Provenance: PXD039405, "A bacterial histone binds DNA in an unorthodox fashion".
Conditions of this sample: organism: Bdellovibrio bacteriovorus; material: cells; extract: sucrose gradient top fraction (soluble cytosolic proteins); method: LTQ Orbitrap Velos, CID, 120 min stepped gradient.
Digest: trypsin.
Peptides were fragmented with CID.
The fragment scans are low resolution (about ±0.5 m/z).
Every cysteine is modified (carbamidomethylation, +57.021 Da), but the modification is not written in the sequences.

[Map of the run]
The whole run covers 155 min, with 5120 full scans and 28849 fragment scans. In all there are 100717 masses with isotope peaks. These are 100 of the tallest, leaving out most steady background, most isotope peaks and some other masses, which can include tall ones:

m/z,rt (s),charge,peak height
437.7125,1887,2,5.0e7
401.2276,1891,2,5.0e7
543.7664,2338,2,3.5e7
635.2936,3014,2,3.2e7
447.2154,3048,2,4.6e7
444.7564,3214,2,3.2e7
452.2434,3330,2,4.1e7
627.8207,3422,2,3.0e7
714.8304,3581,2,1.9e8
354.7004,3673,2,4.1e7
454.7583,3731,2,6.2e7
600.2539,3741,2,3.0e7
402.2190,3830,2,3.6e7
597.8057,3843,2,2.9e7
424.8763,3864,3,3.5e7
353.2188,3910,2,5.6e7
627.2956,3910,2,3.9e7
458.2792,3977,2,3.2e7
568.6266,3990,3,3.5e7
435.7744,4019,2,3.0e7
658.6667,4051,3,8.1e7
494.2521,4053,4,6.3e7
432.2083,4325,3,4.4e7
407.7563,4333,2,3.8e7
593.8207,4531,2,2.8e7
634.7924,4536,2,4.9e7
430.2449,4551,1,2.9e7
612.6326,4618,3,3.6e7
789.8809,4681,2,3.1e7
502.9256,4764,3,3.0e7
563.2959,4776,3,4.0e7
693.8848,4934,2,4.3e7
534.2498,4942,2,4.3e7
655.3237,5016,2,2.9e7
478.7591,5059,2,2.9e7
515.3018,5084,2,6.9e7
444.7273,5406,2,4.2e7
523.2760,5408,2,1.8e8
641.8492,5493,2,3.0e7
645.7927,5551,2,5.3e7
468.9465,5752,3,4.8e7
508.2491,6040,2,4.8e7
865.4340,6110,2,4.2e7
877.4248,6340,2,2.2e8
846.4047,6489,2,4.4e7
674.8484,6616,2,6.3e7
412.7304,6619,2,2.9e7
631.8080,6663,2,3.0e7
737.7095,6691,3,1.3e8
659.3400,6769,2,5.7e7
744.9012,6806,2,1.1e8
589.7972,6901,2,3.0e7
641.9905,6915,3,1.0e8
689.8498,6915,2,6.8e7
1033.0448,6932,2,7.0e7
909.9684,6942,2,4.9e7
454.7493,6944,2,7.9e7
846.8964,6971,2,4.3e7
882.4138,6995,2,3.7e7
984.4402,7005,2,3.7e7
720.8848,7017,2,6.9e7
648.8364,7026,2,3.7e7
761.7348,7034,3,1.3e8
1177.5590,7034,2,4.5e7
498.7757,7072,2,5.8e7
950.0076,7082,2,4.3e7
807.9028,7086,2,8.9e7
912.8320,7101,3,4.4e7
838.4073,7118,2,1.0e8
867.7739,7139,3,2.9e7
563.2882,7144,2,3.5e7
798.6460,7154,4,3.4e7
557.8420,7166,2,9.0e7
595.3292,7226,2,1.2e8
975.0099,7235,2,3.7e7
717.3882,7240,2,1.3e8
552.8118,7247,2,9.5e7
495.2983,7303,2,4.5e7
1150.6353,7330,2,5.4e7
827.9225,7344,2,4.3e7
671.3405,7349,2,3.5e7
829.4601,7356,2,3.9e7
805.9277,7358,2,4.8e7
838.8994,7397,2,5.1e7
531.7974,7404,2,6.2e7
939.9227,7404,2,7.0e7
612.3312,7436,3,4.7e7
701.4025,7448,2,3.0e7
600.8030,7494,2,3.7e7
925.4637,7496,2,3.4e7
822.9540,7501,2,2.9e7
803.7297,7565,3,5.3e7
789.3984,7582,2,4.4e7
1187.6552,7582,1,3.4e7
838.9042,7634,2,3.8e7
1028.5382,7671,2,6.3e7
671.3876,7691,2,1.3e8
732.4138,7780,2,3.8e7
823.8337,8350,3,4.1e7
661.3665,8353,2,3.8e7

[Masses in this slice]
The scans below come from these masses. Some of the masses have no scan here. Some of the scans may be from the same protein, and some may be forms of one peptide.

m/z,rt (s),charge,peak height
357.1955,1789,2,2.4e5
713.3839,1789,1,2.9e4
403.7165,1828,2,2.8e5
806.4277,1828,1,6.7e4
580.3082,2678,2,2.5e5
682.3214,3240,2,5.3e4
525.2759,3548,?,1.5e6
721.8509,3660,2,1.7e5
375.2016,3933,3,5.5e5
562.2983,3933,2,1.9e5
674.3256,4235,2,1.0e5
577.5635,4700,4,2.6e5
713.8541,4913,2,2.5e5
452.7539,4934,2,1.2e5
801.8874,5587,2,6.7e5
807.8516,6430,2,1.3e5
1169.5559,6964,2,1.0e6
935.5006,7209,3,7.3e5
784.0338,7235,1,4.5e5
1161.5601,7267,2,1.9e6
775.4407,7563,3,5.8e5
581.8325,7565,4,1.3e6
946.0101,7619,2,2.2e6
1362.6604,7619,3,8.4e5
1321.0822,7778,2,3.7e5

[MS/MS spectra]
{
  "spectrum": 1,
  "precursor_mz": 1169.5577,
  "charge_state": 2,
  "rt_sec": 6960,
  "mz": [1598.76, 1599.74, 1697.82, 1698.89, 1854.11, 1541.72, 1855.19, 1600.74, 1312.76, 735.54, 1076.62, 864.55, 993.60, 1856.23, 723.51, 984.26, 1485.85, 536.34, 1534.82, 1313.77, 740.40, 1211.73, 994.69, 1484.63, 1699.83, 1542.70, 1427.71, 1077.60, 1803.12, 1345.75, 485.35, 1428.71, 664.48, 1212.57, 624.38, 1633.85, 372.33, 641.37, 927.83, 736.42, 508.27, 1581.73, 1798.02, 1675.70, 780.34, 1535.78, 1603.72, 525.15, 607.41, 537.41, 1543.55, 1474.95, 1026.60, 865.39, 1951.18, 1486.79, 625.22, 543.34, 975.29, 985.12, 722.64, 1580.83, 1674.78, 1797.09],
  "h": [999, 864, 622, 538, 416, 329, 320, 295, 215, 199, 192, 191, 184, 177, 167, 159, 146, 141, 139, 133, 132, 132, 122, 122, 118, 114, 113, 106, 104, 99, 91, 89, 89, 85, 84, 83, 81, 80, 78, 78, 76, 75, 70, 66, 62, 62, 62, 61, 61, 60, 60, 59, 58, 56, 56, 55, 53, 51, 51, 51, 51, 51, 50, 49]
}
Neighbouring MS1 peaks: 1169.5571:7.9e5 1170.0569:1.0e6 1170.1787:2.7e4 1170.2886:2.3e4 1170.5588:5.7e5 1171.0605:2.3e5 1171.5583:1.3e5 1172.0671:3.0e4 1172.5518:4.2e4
Proposed sequence: NQEIGVVGGGDTAM[Oxidation]EEAQFLTR (confidence 0.99)
From: Thioredoxin reductase (trxB, Q6MQT7)
Matched peaks: y15 = 1598.76; y15 13C = 1599.74; y16 = 1697.82; y16 13C = 1698.89; y18 = 1854.11; y14 = 1541.72; y18 13C = 1855.19; y11 = 1312.76; y6 = 735.54; y7 = 864.55; y8 = 993.60; b7-NH3 = 723.51; y19²⁺ = 984.26; y4 = 536.34; y11 13C = 1313.77; b7 = 740.40; y10 = 1211.73; y8 13C = 994.69; y13 = 1484.63; y14 13C = 1542.70; y12 = 1427.71; b14 = 1345.75; b4 = 485.35; y12 13C = 1428.71; y5 = 664.48; y10 13C = 1212.57; b6-NH3 = 624.38; b3 or y3-NH3 = 372.33; b6 = 641.37; y18²⁺ = 927.83; y6 13C = 736.42; y15-NH3 = 1581.73; b8-NH3 = 780.34; b16 = 1603.72; b5-NH3 = 525.15; y4 13C = 537.41; b15 = 1474.95; b11 = 1026.60; y7 13C = 865.39; b7-H2O = 722.64; y15-H2O = 1580.83; b17 = 1674.78; y17 = 1797.09

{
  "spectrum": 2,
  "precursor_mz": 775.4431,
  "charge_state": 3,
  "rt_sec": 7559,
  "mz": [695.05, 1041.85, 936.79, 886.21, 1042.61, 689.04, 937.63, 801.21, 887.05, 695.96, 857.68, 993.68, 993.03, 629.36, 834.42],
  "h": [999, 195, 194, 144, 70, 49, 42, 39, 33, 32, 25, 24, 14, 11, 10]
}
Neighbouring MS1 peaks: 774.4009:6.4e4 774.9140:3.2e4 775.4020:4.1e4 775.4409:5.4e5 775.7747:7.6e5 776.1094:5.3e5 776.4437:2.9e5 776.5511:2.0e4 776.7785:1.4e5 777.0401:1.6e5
Proposed sequence: ELPITGLFLAIGHKPNTDLFK (confidence 0.90)
From: Thioredoxin reductase (trxB, Q6MQT7)
Matched peaks: y19³⁺ = 695.05; y19²⁺ = 1041.85; y17²⁺ = 936.79; y16²⁺ = 886.21; y14²⁺ = 801.21; y15²⁺ = 857.68; y7 = 834.42

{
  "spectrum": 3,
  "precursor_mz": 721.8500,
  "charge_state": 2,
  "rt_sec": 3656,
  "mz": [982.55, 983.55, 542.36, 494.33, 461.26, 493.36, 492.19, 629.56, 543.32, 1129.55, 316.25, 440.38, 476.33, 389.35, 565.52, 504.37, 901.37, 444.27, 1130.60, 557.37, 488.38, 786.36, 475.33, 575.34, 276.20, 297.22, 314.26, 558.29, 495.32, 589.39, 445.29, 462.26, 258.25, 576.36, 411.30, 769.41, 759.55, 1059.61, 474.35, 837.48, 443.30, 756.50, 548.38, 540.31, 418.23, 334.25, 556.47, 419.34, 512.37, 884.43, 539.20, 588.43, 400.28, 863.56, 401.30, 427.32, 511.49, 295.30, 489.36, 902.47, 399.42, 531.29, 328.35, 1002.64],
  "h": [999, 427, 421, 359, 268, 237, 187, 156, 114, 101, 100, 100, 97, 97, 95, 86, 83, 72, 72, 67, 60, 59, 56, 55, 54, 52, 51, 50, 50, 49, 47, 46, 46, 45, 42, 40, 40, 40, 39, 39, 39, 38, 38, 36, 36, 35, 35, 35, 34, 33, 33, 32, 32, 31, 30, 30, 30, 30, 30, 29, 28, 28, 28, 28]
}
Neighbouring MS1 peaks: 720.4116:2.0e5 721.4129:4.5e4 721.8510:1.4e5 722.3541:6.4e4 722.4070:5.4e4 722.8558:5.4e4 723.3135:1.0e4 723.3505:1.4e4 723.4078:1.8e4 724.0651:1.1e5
Proposed sequence: ANQM[Oxidation]PEVDPNLAK (confidence 0.99)
From: Peptidase C39-like domain-containing protein (Bd1053, Q6MP16)
Matched peaks: y9 = 982.55; y9 13C = 983.55; y5 = 542.36; b4 = 461.26; y9²⁺ = 492.19; y11²⁺ = 629.56; y5 13C = 543.32; y10 = 1129.55; y10²⁺ = 565.52; b8 = 901.37; b4-NH3 = 444.27; y10 13C = 1130.60; b7 = 786.36; b3-NH3 = 297.22; b5 = 558.29; y4 = 445.29; b4 13C = 462.26; b7-NH3 = 769.41; y7 = 756.50; b5-H2O = 540.31; b8-NH3 = 884.43; y4-H2O = 427.32; b8 13C = 902.47

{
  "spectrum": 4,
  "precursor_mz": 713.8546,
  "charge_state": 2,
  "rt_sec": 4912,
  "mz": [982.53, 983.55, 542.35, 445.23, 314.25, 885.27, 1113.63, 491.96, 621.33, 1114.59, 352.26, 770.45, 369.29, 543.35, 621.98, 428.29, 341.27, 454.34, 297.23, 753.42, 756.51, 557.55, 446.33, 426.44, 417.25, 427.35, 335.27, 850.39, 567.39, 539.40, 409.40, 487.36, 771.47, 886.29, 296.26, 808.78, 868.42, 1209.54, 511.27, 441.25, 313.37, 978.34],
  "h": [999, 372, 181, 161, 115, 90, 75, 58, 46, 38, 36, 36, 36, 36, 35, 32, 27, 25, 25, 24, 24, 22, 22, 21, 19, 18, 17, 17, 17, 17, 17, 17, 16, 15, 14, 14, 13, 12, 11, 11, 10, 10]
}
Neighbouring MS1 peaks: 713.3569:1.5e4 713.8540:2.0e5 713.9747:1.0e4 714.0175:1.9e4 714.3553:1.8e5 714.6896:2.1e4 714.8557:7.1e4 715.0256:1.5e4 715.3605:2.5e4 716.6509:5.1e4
Relative to scan 3, the neutral mass is about 15.99 Da lighter. Shared peaks include scan 3's y7, y9 and y9²⁺. Shifted by that mass, divided by the ion's charge: scan 3's b7 to 770.45, b8 to 885.27, y10 to 1113.63, y10²⁺ to 557.55, y11²⁺ to 621.33.
Proposed sequence: ANQMPEVDPNLAK (confidence 0.99)
From: Peptidase C39-like domain-containing protein (Bd1053, Q6MP16)
Matched peaks: y9 = 982.53; y9 13C = 983.55; y5 or b5 = 542.35; b4 or y4 = 445.23; b3 = 314.25; b8 = 885.27; y10 = 1113.63; y9²⁺ = 491.96; y11²⁺ = 621.33; y10 13C = 1114.59; b7 = 770.45; b3-NH3 = 297.23; b7-NH3 = 753.42; y7 = 756.51; y10²⁺ = 557.55; b7 13C = 771.47; b8 13C = 886.29

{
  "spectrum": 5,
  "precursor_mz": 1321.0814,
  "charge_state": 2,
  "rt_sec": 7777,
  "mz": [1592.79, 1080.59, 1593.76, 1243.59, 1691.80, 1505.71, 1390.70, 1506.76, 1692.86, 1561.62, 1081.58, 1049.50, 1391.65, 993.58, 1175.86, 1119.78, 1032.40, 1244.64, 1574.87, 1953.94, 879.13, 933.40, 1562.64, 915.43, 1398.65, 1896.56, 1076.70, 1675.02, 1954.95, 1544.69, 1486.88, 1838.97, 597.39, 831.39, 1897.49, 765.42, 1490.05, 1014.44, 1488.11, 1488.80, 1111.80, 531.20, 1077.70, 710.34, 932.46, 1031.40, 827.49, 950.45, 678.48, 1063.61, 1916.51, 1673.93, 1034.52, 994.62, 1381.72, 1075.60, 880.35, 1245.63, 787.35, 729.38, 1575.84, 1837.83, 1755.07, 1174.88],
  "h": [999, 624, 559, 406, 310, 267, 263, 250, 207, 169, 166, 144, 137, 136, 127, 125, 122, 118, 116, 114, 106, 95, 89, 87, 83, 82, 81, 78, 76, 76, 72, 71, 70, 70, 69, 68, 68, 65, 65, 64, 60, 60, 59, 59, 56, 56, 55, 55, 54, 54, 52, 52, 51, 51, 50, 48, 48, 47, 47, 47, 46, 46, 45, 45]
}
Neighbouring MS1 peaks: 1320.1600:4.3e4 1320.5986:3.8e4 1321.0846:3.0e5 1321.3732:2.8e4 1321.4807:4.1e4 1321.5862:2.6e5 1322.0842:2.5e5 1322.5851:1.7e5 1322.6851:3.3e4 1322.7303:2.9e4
Proposed sequence: TDWGDNGGFVSDFYSNNSFLSSPK (confidence 0.99)
From: Peptidase C39-like domain-containing protein (Bd1053, Q6MP16)
Matched peaks: y14 = 1592.79; y10 = 1080.59; y14 13C = 1593.76; y11 = 1243.59; y15 = 1691.80; y13 = 1505.71; y12 = 1390.70; y13 13C = 1506.76; y15 13C = 1692.86; b14 = 1561.62; y10 13C = 1081.58; b10 = 1049.50; y12 13C = 1391.65; y9 = 993.58; b10-NH3 = 1032.40; y11 13C = 1244.64; b9-NH3 = 933.40; b14 13C = 1562.64; b13 = 1398.65; b14-NH3 = 1544.69; y16 = 1838.97; y7 = 765.42; y13-NH3 = 1488.80; y5 = 531.20; b9-H2O = 932.46; b10-H2O = 1031.40; b9 = 950.45; y6 = 678.48; y10-NH3 = 1063.61; y15-H2O = 1673.93; y9 13C = 994.62; b7-NH3 = 729.38

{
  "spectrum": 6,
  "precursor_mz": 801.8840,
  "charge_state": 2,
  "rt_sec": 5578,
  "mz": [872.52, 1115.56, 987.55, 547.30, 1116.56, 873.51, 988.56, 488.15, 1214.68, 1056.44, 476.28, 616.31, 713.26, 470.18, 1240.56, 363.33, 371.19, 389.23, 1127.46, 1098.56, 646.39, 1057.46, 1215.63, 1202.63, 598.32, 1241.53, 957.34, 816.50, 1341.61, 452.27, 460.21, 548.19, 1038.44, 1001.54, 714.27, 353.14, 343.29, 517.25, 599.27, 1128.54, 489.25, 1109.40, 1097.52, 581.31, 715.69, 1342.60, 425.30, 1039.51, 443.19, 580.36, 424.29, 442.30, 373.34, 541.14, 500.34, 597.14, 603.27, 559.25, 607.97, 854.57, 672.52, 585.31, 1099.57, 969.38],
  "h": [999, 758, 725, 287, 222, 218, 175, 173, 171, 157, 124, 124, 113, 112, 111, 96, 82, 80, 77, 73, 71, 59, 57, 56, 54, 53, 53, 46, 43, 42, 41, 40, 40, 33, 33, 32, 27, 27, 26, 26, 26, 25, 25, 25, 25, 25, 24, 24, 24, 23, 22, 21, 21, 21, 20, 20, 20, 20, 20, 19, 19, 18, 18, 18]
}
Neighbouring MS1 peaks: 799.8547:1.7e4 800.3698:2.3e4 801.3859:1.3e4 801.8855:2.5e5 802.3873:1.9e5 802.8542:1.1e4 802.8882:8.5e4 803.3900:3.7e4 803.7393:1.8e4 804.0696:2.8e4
Proposed sequence: DGSEVQDPEVALTSR (confidence 0.99)
From: Peptidase C39-like domain-containing protein (Bd1053, Q6MP16)
Matched peaks: y8 = 872.52; y10 = 1115.56; y9 = 987.55; y5 = 547.30; y10 13C = 1116.56; y8 13C = 873.51; y9 13C = 988.56; b5 = 488.15; y11 = 1214.68; b10 = 1056.44; y4 = 476.28; b6 = 616.31; b7-H2O = 713.26; b5-H2O = 470.18; b12 = 1240.56; y3 = 363.33; b4-H2O = 371.19; b4 = 389.23; b11 = 1127.46; y10-NH3 = 1098.56; y6 = 646.39; b10 13C = 1057.46; y11 13C = 1215.63; b6-H2O = 598.32; b12 13C = 1241.53; b9 = 957.34; b13 = 1341.61; a5 = 460.21; y5 13C = 548.19; b10-H2O = 1038.44; b11 13C = 1128.54; b5 13C = 489.25; b11-H2O = 1109.40; y10-H2O = 1097.52; b13 13C = 1342.60; y8-H2O = 854.57

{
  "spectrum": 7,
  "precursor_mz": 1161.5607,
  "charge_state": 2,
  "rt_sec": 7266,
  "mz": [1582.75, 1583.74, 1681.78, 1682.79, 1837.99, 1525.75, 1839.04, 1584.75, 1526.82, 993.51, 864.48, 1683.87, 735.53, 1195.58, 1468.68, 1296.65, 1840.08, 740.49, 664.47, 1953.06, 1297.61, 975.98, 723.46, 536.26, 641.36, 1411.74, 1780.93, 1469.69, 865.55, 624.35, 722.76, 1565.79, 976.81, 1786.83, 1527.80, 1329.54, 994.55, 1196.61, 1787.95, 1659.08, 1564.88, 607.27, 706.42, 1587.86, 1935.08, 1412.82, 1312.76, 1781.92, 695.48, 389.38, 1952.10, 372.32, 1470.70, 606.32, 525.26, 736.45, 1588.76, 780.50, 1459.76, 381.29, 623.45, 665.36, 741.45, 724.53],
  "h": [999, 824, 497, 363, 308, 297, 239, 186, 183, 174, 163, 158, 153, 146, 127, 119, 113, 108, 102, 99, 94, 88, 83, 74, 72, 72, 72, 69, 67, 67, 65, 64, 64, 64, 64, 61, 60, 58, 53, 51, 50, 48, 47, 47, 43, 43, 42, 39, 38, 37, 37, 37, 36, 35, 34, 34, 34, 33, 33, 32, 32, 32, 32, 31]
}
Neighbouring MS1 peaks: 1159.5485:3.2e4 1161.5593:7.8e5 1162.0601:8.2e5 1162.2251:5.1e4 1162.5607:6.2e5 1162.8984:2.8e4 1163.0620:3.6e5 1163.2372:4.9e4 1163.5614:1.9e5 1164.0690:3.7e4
Against scan 1, this peptide measures about 15.99 Da lighter. The peaks in common include that scan's b6, b7, y4, y5, y6, y7 and y8. Shifted by that mass: scan 1's b14 to 1329.54, b16 to 1587.86, y10 to 1195.58, y11 to 1296.65, y12 to 1411.74.
Proposed sequence: NQEIGVVGGGDTAMEEAQFLTR (confidence 0.99)
From: Thioredoxin reductase (trxB, Q6MQT7)
Matched peaks: y15 = 1582.75; y15 13C = 1583.74; y16 = 1681.78; y16 13C = 1682.79; y18 = 1837.99; y14 = 1525.75; y18 13C = 1839.04; y14 13C = 1526.82; y8 = 993.51; y7 = 864.48; y6 = 735.53; y10 = 1195.58; y13 = 1468.68; y11 = 1296.65; b7 = 740.49; y5 = 664.47; y11 13C = 1297.61; y19²⁺ = 975.98; b7-NH3 = 723.46; y4 = 536.26; b6 = 641.36; y12 = 1411.74; y17 = 1780.93; y13 13C = 1469.69; y7 13C = 865.55; b6-NH3 = 624.35; y15-NH3 = 1565.79; b18 = 1786.83; b14 = 1329.54; y8 13C = 994.55; y10 13C = 1196.61; b18 13C = 1787.95; y15-H2O = 1564.88; y12²⁺ = 706.42; b16 = 1587.86; y12 13C = 1412.82; b14-NH3 = 1312.76; y17 13C = 1781.92; y3 = 389.38; b5-NH3 = 525.26; y6 13C = 736.45; b16 13C = 1588.76; b8-NH3 = 780.50; b6-H2O = 623.45; y5 13C = 665.36; b7 13C = 741.45; b7-NH3 13C = 724.53

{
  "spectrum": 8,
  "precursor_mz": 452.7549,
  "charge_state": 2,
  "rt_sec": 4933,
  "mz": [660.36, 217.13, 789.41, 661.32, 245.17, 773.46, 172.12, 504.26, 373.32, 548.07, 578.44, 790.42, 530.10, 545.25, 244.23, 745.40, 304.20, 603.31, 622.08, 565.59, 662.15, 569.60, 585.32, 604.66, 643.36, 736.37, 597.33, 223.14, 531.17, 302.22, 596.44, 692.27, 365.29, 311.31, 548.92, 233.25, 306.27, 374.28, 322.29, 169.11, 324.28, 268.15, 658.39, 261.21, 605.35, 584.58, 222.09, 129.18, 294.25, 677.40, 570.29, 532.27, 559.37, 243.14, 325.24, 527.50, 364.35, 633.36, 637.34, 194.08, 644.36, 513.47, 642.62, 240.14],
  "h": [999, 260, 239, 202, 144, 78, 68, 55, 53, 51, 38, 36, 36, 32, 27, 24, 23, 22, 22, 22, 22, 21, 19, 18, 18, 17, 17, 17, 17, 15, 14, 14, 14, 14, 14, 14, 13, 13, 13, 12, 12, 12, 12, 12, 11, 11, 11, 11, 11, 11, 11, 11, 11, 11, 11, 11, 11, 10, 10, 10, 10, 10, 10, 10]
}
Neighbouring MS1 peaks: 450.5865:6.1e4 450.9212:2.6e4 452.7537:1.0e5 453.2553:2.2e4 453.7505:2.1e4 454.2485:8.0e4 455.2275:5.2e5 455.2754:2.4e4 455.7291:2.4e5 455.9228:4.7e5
Proposed sequence: MIGVM[Oxidation]IKP (confidence 0.99)
From: Peptidase C39-like domain-containing protein (Bd1053, Q6MP16)
Matched peaks: y6 = 660.36; a2 = 217.13; b7 = 789.41; b2 = 245.17; y7 = 773.46; y4 = 504.26; b7 13C = 790.42; b5-H2O = 530.10; y2 = 244.23; y5 = 603.31; b5-H2O 13C = 531.17

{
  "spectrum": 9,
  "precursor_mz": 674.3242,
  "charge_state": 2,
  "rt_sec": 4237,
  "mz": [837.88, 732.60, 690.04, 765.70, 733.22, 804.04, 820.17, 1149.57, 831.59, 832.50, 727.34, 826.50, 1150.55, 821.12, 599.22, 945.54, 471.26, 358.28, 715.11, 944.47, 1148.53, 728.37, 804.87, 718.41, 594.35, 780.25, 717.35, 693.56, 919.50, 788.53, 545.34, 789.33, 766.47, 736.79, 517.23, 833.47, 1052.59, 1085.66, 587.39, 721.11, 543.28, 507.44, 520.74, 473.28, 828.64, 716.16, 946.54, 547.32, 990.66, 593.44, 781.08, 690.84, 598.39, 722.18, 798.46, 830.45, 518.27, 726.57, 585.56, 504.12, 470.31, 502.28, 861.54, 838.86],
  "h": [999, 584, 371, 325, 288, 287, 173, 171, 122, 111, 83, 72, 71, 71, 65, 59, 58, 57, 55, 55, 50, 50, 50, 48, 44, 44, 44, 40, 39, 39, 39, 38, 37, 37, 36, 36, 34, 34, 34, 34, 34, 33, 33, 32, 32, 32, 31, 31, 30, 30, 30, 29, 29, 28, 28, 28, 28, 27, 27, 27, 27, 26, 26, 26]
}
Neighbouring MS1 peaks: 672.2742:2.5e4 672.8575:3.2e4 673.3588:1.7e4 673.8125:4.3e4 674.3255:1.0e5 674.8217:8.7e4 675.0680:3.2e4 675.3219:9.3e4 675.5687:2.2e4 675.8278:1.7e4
Proposed sequence: AQGM[Oxidation]INLMDNPK (confidence 0.90)
From: Peptidase C39-like domain-containing protein (Bd1053, Q6MP16)
Matched peaks: y7 = 831.59; b7-NH3 = 727.34; y3 = 358.28; y8 = 944.47; y10 = 1148.53; b7-NH3 13C = 728.37; y6 = 717.35; b5 = 517.23; y4 = 473.28

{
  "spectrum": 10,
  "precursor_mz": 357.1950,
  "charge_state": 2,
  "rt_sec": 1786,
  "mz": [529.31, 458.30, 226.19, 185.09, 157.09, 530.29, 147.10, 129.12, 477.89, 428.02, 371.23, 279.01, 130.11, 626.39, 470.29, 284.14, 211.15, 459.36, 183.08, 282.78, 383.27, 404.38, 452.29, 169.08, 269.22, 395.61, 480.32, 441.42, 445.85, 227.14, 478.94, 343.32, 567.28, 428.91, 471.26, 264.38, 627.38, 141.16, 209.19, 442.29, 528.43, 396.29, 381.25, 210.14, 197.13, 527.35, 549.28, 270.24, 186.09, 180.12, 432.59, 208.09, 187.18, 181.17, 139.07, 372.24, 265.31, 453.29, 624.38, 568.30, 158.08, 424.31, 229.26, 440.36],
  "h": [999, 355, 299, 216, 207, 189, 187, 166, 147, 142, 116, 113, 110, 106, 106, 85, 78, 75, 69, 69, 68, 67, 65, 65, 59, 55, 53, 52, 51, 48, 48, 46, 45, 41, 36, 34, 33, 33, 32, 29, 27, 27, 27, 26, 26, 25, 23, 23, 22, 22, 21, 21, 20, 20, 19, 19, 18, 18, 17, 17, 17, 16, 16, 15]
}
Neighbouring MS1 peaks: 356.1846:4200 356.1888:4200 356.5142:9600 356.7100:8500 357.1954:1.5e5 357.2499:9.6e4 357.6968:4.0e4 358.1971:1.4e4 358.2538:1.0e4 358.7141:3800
Proposed sequence: SPADVPK (confidence 0.99)
From: Peptidase C39-like domain-containing protein (Bd1053, Q6MP16)
Matched peaks: y5 = 529.31; y4 = 458.30; y2-H2O = 226.19; b2 = 185.09; a2 = 157.09; y5 13C = 530.29; y1 = 147.10; y1-H2O = 129.12; b4 = 371.23; y6 = 626.39; b5 = 470.29; y4 13C = 459.36; b5-H2O = 452.29; y3 = 343.32; b6 = 567.28; b5 13C = 471.26; y6 13C = 627.38; b6-H2O = 549.28; b4 13C = 372.24; b5-H2O 13C = 453.29; b6 13C = 568.30

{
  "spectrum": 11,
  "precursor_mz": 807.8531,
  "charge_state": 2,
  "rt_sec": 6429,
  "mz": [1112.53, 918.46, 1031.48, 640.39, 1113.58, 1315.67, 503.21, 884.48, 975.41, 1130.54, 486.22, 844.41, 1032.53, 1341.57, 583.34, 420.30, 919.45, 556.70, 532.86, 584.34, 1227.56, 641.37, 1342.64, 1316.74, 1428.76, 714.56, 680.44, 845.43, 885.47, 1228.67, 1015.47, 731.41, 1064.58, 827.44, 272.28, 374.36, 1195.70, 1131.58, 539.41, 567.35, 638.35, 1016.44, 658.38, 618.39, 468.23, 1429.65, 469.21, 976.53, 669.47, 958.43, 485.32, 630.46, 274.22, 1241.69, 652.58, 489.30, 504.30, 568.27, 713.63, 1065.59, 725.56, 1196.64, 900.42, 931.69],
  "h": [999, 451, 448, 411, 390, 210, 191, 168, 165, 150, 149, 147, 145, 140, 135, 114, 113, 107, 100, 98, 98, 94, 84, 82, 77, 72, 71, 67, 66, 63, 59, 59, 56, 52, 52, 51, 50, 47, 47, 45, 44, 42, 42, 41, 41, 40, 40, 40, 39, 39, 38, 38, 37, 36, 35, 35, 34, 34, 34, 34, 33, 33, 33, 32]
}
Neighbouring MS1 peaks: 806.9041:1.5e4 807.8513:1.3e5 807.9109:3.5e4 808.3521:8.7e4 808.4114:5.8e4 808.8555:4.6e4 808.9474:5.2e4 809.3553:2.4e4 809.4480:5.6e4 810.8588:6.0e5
Proposed sequence: WSNDPMIMGYSEGK (confidence 0.99)
From: Peptidase C39-like domain-containing protein (Bd1053, Q6MP16)
Matched peaks: y10 = 1112.53; y6 = 640.39; y10 13C = 1113.58; b4 = 503.21; y8 = 884.48; b8 = 975.41; b4-NH3 = 486.22; b7 = 844.41; y12 = 1341.57; y5 = 583.34; y4 = 420.30; y10²⁺ = 556.70; y11 = 1227.56; y6 13C = 641.37; y12 13C = 1342.64; y13 = 1428.76; b7 13C = 845.43; y8 13C = 885.47; y11 13C = 1228.67; b6 = 731.41; b7-NH3 = 827.44; y13 13C = 1429.65; b8 13C = 976.53; b8-NH3 = 958.43; b4-H2O = 485.32; b2 = 274.22; b4 13C = 504.30

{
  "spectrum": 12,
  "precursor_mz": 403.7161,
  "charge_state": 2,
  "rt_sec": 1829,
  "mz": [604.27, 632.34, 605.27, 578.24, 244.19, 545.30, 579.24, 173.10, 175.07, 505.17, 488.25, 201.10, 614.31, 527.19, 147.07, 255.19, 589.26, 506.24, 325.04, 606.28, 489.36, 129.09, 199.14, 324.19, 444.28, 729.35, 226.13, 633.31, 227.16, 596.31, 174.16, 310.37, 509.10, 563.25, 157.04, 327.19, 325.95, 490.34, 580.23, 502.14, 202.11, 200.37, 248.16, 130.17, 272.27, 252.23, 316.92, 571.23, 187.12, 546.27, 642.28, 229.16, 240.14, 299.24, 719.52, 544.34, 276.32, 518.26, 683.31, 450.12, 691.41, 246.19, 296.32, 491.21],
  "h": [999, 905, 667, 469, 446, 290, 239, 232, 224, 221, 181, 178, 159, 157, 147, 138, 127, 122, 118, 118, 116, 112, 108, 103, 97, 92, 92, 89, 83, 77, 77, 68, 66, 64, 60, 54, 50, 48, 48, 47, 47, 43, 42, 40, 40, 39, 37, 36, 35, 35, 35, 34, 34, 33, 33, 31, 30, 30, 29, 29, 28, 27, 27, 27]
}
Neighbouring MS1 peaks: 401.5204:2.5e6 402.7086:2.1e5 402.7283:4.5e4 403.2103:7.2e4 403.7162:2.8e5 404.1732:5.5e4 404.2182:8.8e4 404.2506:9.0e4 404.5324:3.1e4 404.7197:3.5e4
Proposed sequence: SSSTSIPK (confidence 0.99)
From: Peptidase C39-like domain-containing protein (Bd1053, Q6MP16)
Matched peaks: y6 = 632.34; y2 = 244.19; y5 = 545.30; b2 = 175.07; y6-H2O = 614.31; y1 or a2 = 147.07; y1-H2O = 129.09; y4 = 444.28; y2-H2O = 226.13; y6 13C = 633.31; b6 = 563.25; b2-H2O = 157.04; y5 13C = 546.27; b7-H2O = 642.28; b5 = 450.12

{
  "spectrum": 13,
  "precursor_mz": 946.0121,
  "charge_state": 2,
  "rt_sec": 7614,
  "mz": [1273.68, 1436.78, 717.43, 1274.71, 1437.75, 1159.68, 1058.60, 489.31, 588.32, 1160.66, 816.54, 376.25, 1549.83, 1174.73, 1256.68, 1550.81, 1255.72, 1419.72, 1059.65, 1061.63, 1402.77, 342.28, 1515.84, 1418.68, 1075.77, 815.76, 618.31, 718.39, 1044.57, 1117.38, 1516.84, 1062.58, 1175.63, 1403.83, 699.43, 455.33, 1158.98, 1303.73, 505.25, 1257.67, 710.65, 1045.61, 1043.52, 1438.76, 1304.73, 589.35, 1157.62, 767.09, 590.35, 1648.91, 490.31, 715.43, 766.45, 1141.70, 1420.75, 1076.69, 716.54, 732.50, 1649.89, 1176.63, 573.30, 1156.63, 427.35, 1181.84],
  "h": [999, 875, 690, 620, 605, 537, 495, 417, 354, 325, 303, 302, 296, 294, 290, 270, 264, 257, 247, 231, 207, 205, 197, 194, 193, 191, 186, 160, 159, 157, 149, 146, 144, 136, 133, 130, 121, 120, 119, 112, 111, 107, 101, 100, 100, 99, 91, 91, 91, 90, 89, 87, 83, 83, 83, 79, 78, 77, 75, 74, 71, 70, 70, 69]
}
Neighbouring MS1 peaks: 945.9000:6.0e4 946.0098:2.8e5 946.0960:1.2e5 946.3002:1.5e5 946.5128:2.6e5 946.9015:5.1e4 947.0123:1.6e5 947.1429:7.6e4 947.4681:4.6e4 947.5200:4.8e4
Proposed sequence: IEVLYNTEVIEVLGDGK (confidence 0.99)
From: Thioredoxin reductase (trxB, Q6MQT7)
Matched peaks: y12 = 1273.68; y13 = 1436.78; y7 = 717.43; y12 13C = 1274.71; y13 13C = 1437.75; y11 = 1159.68; y10 = 1058.60; y5 = 489.31; y6 = 588.32; y11 13C = 1160.66; b7-NH3 = 816.54; y4 = 376.25; y14 = 1549.83; b10 = 1174.73; y12-NH3 = 1256.68; y14 13C = 1550.81; y12-H2O = 1255.72; y13-NH3 = 1419.72; y10 13C = 1059.65; b9 = 1061.63; b12 = 1402.77; b3 = 342.28; b13 = 1515.84; b5 = 618.31; y7 13C = 718.39; b9-NH3 = 1044.57; b13 13C = 1516.84; b9 13C = 1062.58; b10 13C = 1175.63; b12 13C = 1403.83; y7-H2O = 699.43; b4 = 455.33; b11 = 1303.73; y12-NH3 13C = 1257.67; b9-NH3 13C = 1045.61; b9-H2O = 1043.52; b11 13C = 1304.73; y6 13C = 589.35; b10-NH3 = 1157.62; y15 = 1648.91; y5 13C = 490.31; b6-NH3 = 715.43; y14-H2O²⁺ = 766.45; y11-H2O = 1141.70; y13-NH3 13C = 1420.75; b6 = 732.50; y15 13C = 1649.89; b10-H2O = 1156.63; a4 = 427.35

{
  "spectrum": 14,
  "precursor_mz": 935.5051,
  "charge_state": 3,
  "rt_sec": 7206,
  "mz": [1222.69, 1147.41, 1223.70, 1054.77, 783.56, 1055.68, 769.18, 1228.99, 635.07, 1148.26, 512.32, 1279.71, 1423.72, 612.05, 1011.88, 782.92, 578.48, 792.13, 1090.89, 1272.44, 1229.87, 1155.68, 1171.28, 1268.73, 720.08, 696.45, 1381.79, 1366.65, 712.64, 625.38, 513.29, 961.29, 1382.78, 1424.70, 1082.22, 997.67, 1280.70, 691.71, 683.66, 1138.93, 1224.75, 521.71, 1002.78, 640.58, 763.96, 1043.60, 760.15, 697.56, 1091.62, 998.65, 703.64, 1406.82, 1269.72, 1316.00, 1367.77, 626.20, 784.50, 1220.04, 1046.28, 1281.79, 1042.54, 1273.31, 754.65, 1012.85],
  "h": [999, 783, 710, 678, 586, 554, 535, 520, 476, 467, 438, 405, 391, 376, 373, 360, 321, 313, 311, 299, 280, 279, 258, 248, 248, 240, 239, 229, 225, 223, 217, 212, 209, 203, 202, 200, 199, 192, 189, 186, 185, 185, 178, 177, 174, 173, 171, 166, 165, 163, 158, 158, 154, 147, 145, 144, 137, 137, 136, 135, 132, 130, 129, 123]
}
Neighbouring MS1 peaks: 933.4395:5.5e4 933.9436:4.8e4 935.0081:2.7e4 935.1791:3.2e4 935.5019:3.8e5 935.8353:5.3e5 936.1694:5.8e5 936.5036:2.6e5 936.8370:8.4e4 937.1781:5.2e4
Proposed sequence: TQDQKVENVIIIGSGPAGLTSAIYSSR (confidence 0.99)
From: Thioredoxin reductase (trxB, Q6MQT7)
Matched peaks: y12 = 1222.69; b23²⁺ = 1147.41; y12 13C = 1223.70; y10 or b21²⁺ = 1054.77; y7 = 783.56; y16²⁺ = 769.18; b24²⁺ = 1228.99; b11²⁺ = 635.07; y4 = 512.32; y13 = 1279.71; y15 = 1423.72; y12²⁺ = 612.05; b20²⁺ = 1011.88; b15-H2O²⁺ = 782.92; b10²⁺ = 578.48; b15²⁺ = 792.13; b22²⁺ = 1090.89; b25²⁺ = 1272.44; b10 = 1155.68; b11 = 1268.73; b13²⁺ = 720.08; y6 = 696.45; b12 = 1381.79; y14 = 1366.65; y15²⁺ = 712.64; y5 = 625.38; b19²⁺ = 961.29; b12 13C = 1382.78; y15 13C = 1424.70; y9 = 997.67; y13 13C = 1280.70; b12²⁺ = 691.71; b9²⁺ = 521.71; b20-H2O²⁺ = 1002.78; y13²⁺ = 640.58; y9 13C = 998.65; b11 13C = 1269.72; b26²⁺ = 1316.00; y14 13C = 1367.77; y7 13C = 784.50; b21-H2O²⁺ = 1046.28; b9 = 1042.54; b14-H2O²⁺ = 754.65

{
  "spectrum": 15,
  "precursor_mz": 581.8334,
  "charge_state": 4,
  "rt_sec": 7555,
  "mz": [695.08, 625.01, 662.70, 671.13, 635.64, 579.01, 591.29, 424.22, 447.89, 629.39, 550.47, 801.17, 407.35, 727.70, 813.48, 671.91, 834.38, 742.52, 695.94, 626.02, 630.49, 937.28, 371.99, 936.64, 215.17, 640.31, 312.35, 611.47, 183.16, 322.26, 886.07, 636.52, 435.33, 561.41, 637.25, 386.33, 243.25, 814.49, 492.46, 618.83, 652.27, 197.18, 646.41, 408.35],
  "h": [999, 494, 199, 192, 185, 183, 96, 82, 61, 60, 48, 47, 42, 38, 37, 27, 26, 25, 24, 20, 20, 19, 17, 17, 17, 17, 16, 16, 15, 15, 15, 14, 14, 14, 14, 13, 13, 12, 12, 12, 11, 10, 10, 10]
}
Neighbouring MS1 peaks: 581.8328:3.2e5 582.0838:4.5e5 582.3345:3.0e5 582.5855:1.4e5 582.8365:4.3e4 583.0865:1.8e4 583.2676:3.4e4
The same neutral mass as scan 2, in a different charge state and at about the same time. Recurring here: scan 2's y7, y14²⁺ and y19³⁺.
Proposed sequence: ELPITGLFLAIGHKPNTDLFK (confidence 0.99)
From: Thioredoxin reductase (trxB, Q6MQT7)
Matched peaks: y19³⁺ = 695.08; y17³⁺ = 625.01; y18³⁺ or y12-NH3²⁺ = 662.70; y12²⁺ = 671.13; y11²⁺ = 635.64; y10²⁺ = 579.01; y16³⁺ = 591.29; y11³⁺ = 424.22; y12³⁺ = 447.89; y9²⁺ = 550.47; y14²⁺ = 801.17; y3 = 407.35; y13²⁺ = 727.70; y7 = 834.38; y3 13C = 408.35

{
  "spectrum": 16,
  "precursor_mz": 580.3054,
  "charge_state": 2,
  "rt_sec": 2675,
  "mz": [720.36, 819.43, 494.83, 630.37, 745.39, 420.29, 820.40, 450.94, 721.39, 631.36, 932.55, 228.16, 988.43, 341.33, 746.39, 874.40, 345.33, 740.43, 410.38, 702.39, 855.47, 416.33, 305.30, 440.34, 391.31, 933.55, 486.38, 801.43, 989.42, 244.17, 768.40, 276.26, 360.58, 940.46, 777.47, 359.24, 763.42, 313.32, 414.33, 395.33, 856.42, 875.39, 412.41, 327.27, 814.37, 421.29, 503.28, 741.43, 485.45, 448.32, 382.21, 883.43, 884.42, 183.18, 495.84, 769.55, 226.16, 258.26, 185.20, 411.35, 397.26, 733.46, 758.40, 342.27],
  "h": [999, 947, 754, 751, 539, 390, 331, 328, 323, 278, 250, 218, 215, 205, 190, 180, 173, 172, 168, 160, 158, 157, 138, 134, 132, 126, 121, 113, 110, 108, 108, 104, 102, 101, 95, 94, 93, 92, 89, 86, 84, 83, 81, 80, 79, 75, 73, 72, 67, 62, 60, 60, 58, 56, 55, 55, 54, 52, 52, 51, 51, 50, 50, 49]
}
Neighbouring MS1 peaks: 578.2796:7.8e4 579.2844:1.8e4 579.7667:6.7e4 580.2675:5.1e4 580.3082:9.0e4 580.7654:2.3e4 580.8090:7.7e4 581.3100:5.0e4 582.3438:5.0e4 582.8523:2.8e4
Proposed sequence: GAVIVYHN[Deamidated]GTK (confidence 0.90)
From: Peptidase C39-like domain-containing protein (Bd1053, Q6MP16)
Matched peaks: y6 = 720.36; y7 = 819.43; y4 = 420.29; y7 13C = 820.40; y6 13C = 721.39; y8 = 932.55; b3 = 228.16; b4 = 341.33; b7 = 740.43; y7²⁺ = 410.38; y6-H2O = 702.39; b8 = 855.47; y3 = 305.30; b5 = 440.34; y8 13C = 933.55; y7-H2O = 801.43; a4 = 313.32; b8 13C = 856.42; y4 13C = 421.29; b7 13C = 741.43

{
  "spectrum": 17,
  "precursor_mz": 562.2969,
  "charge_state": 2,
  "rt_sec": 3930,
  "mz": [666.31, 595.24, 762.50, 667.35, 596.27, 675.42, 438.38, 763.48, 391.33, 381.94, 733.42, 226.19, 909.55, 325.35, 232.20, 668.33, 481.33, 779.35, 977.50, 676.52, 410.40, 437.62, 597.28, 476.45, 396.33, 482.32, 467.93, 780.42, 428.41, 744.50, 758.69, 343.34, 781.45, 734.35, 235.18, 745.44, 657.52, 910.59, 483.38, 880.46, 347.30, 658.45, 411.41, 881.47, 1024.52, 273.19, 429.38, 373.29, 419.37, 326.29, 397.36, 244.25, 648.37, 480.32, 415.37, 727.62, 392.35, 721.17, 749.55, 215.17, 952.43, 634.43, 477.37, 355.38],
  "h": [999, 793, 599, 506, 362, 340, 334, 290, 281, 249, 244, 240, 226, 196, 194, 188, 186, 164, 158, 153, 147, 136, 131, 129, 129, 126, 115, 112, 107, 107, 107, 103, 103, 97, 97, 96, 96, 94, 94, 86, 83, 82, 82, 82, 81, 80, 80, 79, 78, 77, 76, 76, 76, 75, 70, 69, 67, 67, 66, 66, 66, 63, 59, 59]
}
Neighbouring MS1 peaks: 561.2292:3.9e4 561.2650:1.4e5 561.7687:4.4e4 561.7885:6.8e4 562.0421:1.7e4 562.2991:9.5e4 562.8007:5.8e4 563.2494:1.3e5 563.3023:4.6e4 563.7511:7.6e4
Proposed sequence: VDFSQRPFK (confidence 0.99)
From: Thioredoxin reductase (trxB, Q6MQT7)
Matched peaks: y6 = 762.50; y5 = 675.42; y6 13C = 763.48; y3 = 391.33; y6²⁺ = 381.94; b6 = 733.42; y7 = 909.55; b8 = 977.50; y5 13C = 676.52; y6-H2O = 744.50; b6 13C = 734.35; y7 13C = 910.59; y8 = 1024.52; y3-H2O = 373.29; y3 13C = 392.35; b2 = 215.17

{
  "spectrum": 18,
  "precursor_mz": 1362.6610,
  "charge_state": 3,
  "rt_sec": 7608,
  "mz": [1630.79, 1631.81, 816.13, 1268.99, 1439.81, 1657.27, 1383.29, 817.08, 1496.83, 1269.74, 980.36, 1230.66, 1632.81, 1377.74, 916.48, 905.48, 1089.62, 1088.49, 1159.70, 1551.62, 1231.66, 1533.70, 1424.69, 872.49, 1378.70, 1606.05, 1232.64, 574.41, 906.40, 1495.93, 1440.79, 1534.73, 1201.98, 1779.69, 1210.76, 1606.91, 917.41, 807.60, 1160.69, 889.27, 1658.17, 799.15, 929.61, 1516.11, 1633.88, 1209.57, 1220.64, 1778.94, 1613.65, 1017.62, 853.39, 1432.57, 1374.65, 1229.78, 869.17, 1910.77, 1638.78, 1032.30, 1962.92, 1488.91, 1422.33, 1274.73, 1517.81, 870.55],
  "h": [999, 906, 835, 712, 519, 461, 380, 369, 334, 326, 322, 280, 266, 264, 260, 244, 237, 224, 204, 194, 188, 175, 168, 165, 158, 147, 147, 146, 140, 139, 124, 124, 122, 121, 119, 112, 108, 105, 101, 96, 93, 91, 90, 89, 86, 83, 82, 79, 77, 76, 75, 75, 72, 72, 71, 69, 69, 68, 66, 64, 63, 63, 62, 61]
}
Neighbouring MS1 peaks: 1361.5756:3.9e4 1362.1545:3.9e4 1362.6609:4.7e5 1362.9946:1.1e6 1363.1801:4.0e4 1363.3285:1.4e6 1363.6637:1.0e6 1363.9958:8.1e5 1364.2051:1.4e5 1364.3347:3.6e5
Proposed sequence: GVLDM[Oxidation]NETGYLITQPNTTYTNIPGVFAAGDVQDHVYR (confidence 0.90)
From: Thioredoxin reductase (trxB, Q6MQT7)
Matched peaks: y15 = 1630.79; y15 13C = 1631.81; y15²⁺ = 816.13; y18²⁺ = 980.36; y11 = 1230.66; y12 = 1377.74; y7 = 916.48; a9 = 905.48; y9 = 1088.49; y10 = 1159.70; b14 = 1551.62; y11 13C = 1231.66; y14 = 1533.70; y16²⁺ = 872.49; y12 13C = 1378.70; y29²⁺ = 1606.05; y4 = 574.41; y27²⁺ = 1495.93; y22-H2O²⁺ = 1210.76; y7 13C = 917.41; y10 13C = 1160.69; y17²⁺ = 929.61; b11 = 1209.57; y15-NH3 = 1613.65

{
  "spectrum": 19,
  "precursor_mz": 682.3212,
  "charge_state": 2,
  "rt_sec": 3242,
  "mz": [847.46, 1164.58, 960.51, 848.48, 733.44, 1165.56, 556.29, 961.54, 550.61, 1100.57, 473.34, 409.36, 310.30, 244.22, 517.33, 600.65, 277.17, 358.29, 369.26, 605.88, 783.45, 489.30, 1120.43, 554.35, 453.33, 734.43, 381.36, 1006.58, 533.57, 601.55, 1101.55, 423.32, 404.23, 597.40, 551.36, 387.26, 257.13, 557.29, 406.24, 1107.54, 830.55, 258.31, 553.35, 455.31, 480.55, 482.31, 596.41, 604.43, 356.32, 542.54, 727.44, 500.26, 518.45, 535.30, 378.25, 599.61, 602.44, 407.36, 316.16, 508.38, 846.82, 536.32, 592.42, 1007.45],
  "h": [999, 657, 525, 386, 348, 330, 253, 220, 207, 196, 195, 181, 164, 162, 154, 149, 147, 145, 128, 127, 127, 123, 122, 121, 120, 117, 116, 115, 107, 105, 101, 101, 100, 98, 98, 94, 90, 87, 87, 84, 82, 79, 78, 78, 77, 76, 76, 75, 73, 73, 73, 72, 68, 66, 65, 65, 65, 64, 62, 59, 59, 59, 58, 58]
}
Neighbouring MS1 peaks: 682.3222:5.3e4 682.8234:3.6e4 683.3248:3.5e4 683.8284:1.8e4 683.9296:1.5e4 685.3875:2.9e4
Relative to scan 9, the neutral mass is about 15.99 Da heavier. Shared peaks include scan 9's b5, y3 and y4. Moved by the same mass: that scan's y6 to 733.44, y7 to 847.46, y8 to 960.51, y10 to 1164.58.
Proposed sequence: AQGM[Oxidation]INLM[Oxidation]DNPK (confidence 0.99)
From: Peptidase C39-like domain-containing protein (Bd1053, Q6MP16)
Matched peaks: y7 = 847.46; y10 = 1164.58; y8 = 960.51; y7 13C = 848.48; y6 = 733.44; y10 13C = 1165.56; y8 13C = 961.54; y4 = 473.34; y2 = 244.22; b5 = 517.33; y3 = 358.29; a5 = 489.30; b10 = 1120.43; y9²⁺ = 554.35; y6 13C = 734.43; b9 = 1006.58; b4 = 404.23; b4-NH3 = 387.26; b3 = 257.13; y9 = 1107.54; y4-H2O = 455.31; b7-NH3 = 727.44; b5-NH3 = 500.26; b5 13C = 518.45; b9 13C = 1007.45

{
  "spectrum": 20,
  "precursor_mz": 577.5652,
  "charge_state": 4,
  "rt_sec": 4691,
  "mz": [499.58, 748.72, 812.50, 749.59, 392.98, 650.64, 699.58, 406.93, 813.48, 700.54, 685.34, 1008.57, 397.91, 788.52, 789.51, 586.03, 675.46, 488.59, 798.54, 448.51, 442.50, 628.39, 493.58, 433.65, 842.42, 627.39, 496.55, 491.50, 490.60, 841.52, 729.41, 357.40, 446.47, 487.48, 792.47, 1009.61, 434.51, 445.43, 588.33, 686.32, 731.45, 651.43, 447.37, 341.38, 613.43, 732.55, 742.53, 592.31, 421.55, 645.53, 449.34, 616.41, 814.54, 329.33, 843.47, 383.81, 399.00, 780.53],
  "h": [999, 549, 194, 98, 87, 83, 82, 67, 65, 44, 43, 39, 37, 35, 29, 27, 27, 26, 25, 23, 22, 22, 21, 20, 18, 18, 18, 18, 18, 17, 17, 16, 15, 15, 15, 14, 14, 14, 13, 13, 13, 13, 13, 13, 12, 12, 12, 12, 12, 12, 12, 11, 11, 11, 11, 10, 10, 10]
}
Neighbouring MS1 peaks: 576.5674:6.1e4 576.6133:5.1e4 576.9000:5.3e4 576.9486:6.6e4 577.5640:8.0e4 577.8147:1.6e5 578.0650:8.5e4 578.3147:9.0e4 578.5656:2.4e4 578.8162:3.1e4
Proposed sequence: AIRDGEGLPVEGTEARPTLPTK (confidence 0.90)
From: Peptidase C39-like domain-containing protein (Bd1053, Q6MP16)
Matched peaks: y14³⁺ = 499.58; y14²⁺ or b15²⁺ = 748.72; y7 or b8 = 812.50; y12²⁺ = 650.64; b7 = 699.58; b7 13C = 700.54; b10 = 1008.57; y11²⁺ = 586.03; y8²⁺ = 442.50; b10 13C = 1009.61

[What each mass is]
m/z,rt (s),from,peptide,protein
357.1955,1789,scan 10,SPADVPK,Peptidase C39-like domain-containing protein (Q6MP16)
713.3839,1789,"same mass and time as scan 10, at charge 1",SPADVPK,Peptidase C39-like domain-containing protein (Q6MP16)
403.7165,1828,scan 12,SSSTSIPK,Peptidase C39-like domain-containing protein (Q6MP16)
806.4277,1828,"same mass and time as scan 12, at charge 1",SSSTSIPK,Peptidase C39-like domain-containing protein (Q6MP16)
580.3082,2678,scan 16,GAVIVYHN[Deamidated]GTK,Peptidase C39-like domain-containing protein (Q6MP16)
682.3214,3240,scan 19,AQGM[Oxidation]INLM[Oxidation]DNPK,Peptidase C39-like domain-containing protein (Q6MP16)
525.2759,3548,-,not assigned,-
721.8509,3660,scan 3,ANQM[Oxidation]PEVDPNLAK,Peptidase C39-like domain-containing protein (Q6MP16)
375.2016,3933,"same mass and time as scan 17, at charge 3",VDFSQRPFK,trxB
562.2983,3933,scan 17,VDFSQRPFK,trxB
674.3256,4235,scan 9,AQGM[Oxidation]INLMDNPK,Peptidase C39-like domain-containing protein (Q6MP16)
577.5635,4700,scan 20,AIRDGEGLPVEGTEARPTLPTK,Peptidase C39-like domain-containing protein (Q6MP16)
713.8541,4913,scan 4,ANQMPEVDPNLAK,Peptidase C39-like domain-containing protein (Q6MP16)
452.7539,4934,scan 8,MIGVM[Oxidation]IKP,Peptidase C39-like domain-containing protein (Q6MP16)
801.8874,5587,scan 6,DGSEVQDPEVALTSR,Peptidase C39-like domain-containing protein (Q6MP16)
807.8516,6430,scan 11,WSNDPMIMGYSEGK,Peptidase C39-like domain-containing protein (Q6MP16)
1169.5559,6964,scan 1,NQEIGVVGGGDTAM[Oxidation]EEAQFLTR,trxB
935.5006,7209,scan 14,TQDQKVENVIIIGSGPAGLTSAIYSSR,trxB
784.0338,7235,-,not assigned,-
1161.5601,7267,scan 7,NQEIGVVGGGDTAMEEAQFLTR,trxB
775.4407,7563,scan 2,ELPITGLFLAIGHKPNTDLFK,trxB
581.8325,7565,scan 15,ELPITGLFLAIGHKPNTDLFK,trxB
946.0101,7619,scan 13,IEVLYNTEVIEVLGDGK,trxB
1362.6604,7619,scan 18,GVLDM[Oxidation]NETGYLITQPNTTYTNIPGVFAAGDVQDHVYR,trxB
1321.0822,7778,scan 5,TDWGDNGGFVSDFYSNNSFLSSPK,Peptidase C39-like domain-containing protein (Q6MP16)

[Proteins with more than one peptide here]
- Scans 1, 2, 7, 13, 14, 15, 17 and 18: 6 peptides of Thioredoxin reductase (trxB, Q6MQT7). These scans cover residues 2-28, 89-97, 147-168, 198-214 and 231-288 of its 314 residues.
- Scans 3, 4, 5, 6, 8, 9, 10, 11, 12, 16, 19 and 20: 10 peptides of Peptidase C39-like domain-containing protein (Bd1053, Q6MP16). These scans cover residues 116-152, 157-169, 213-220, 227-240, 293-304, 311-328, 337-360 and 373-380 of its 380 residues.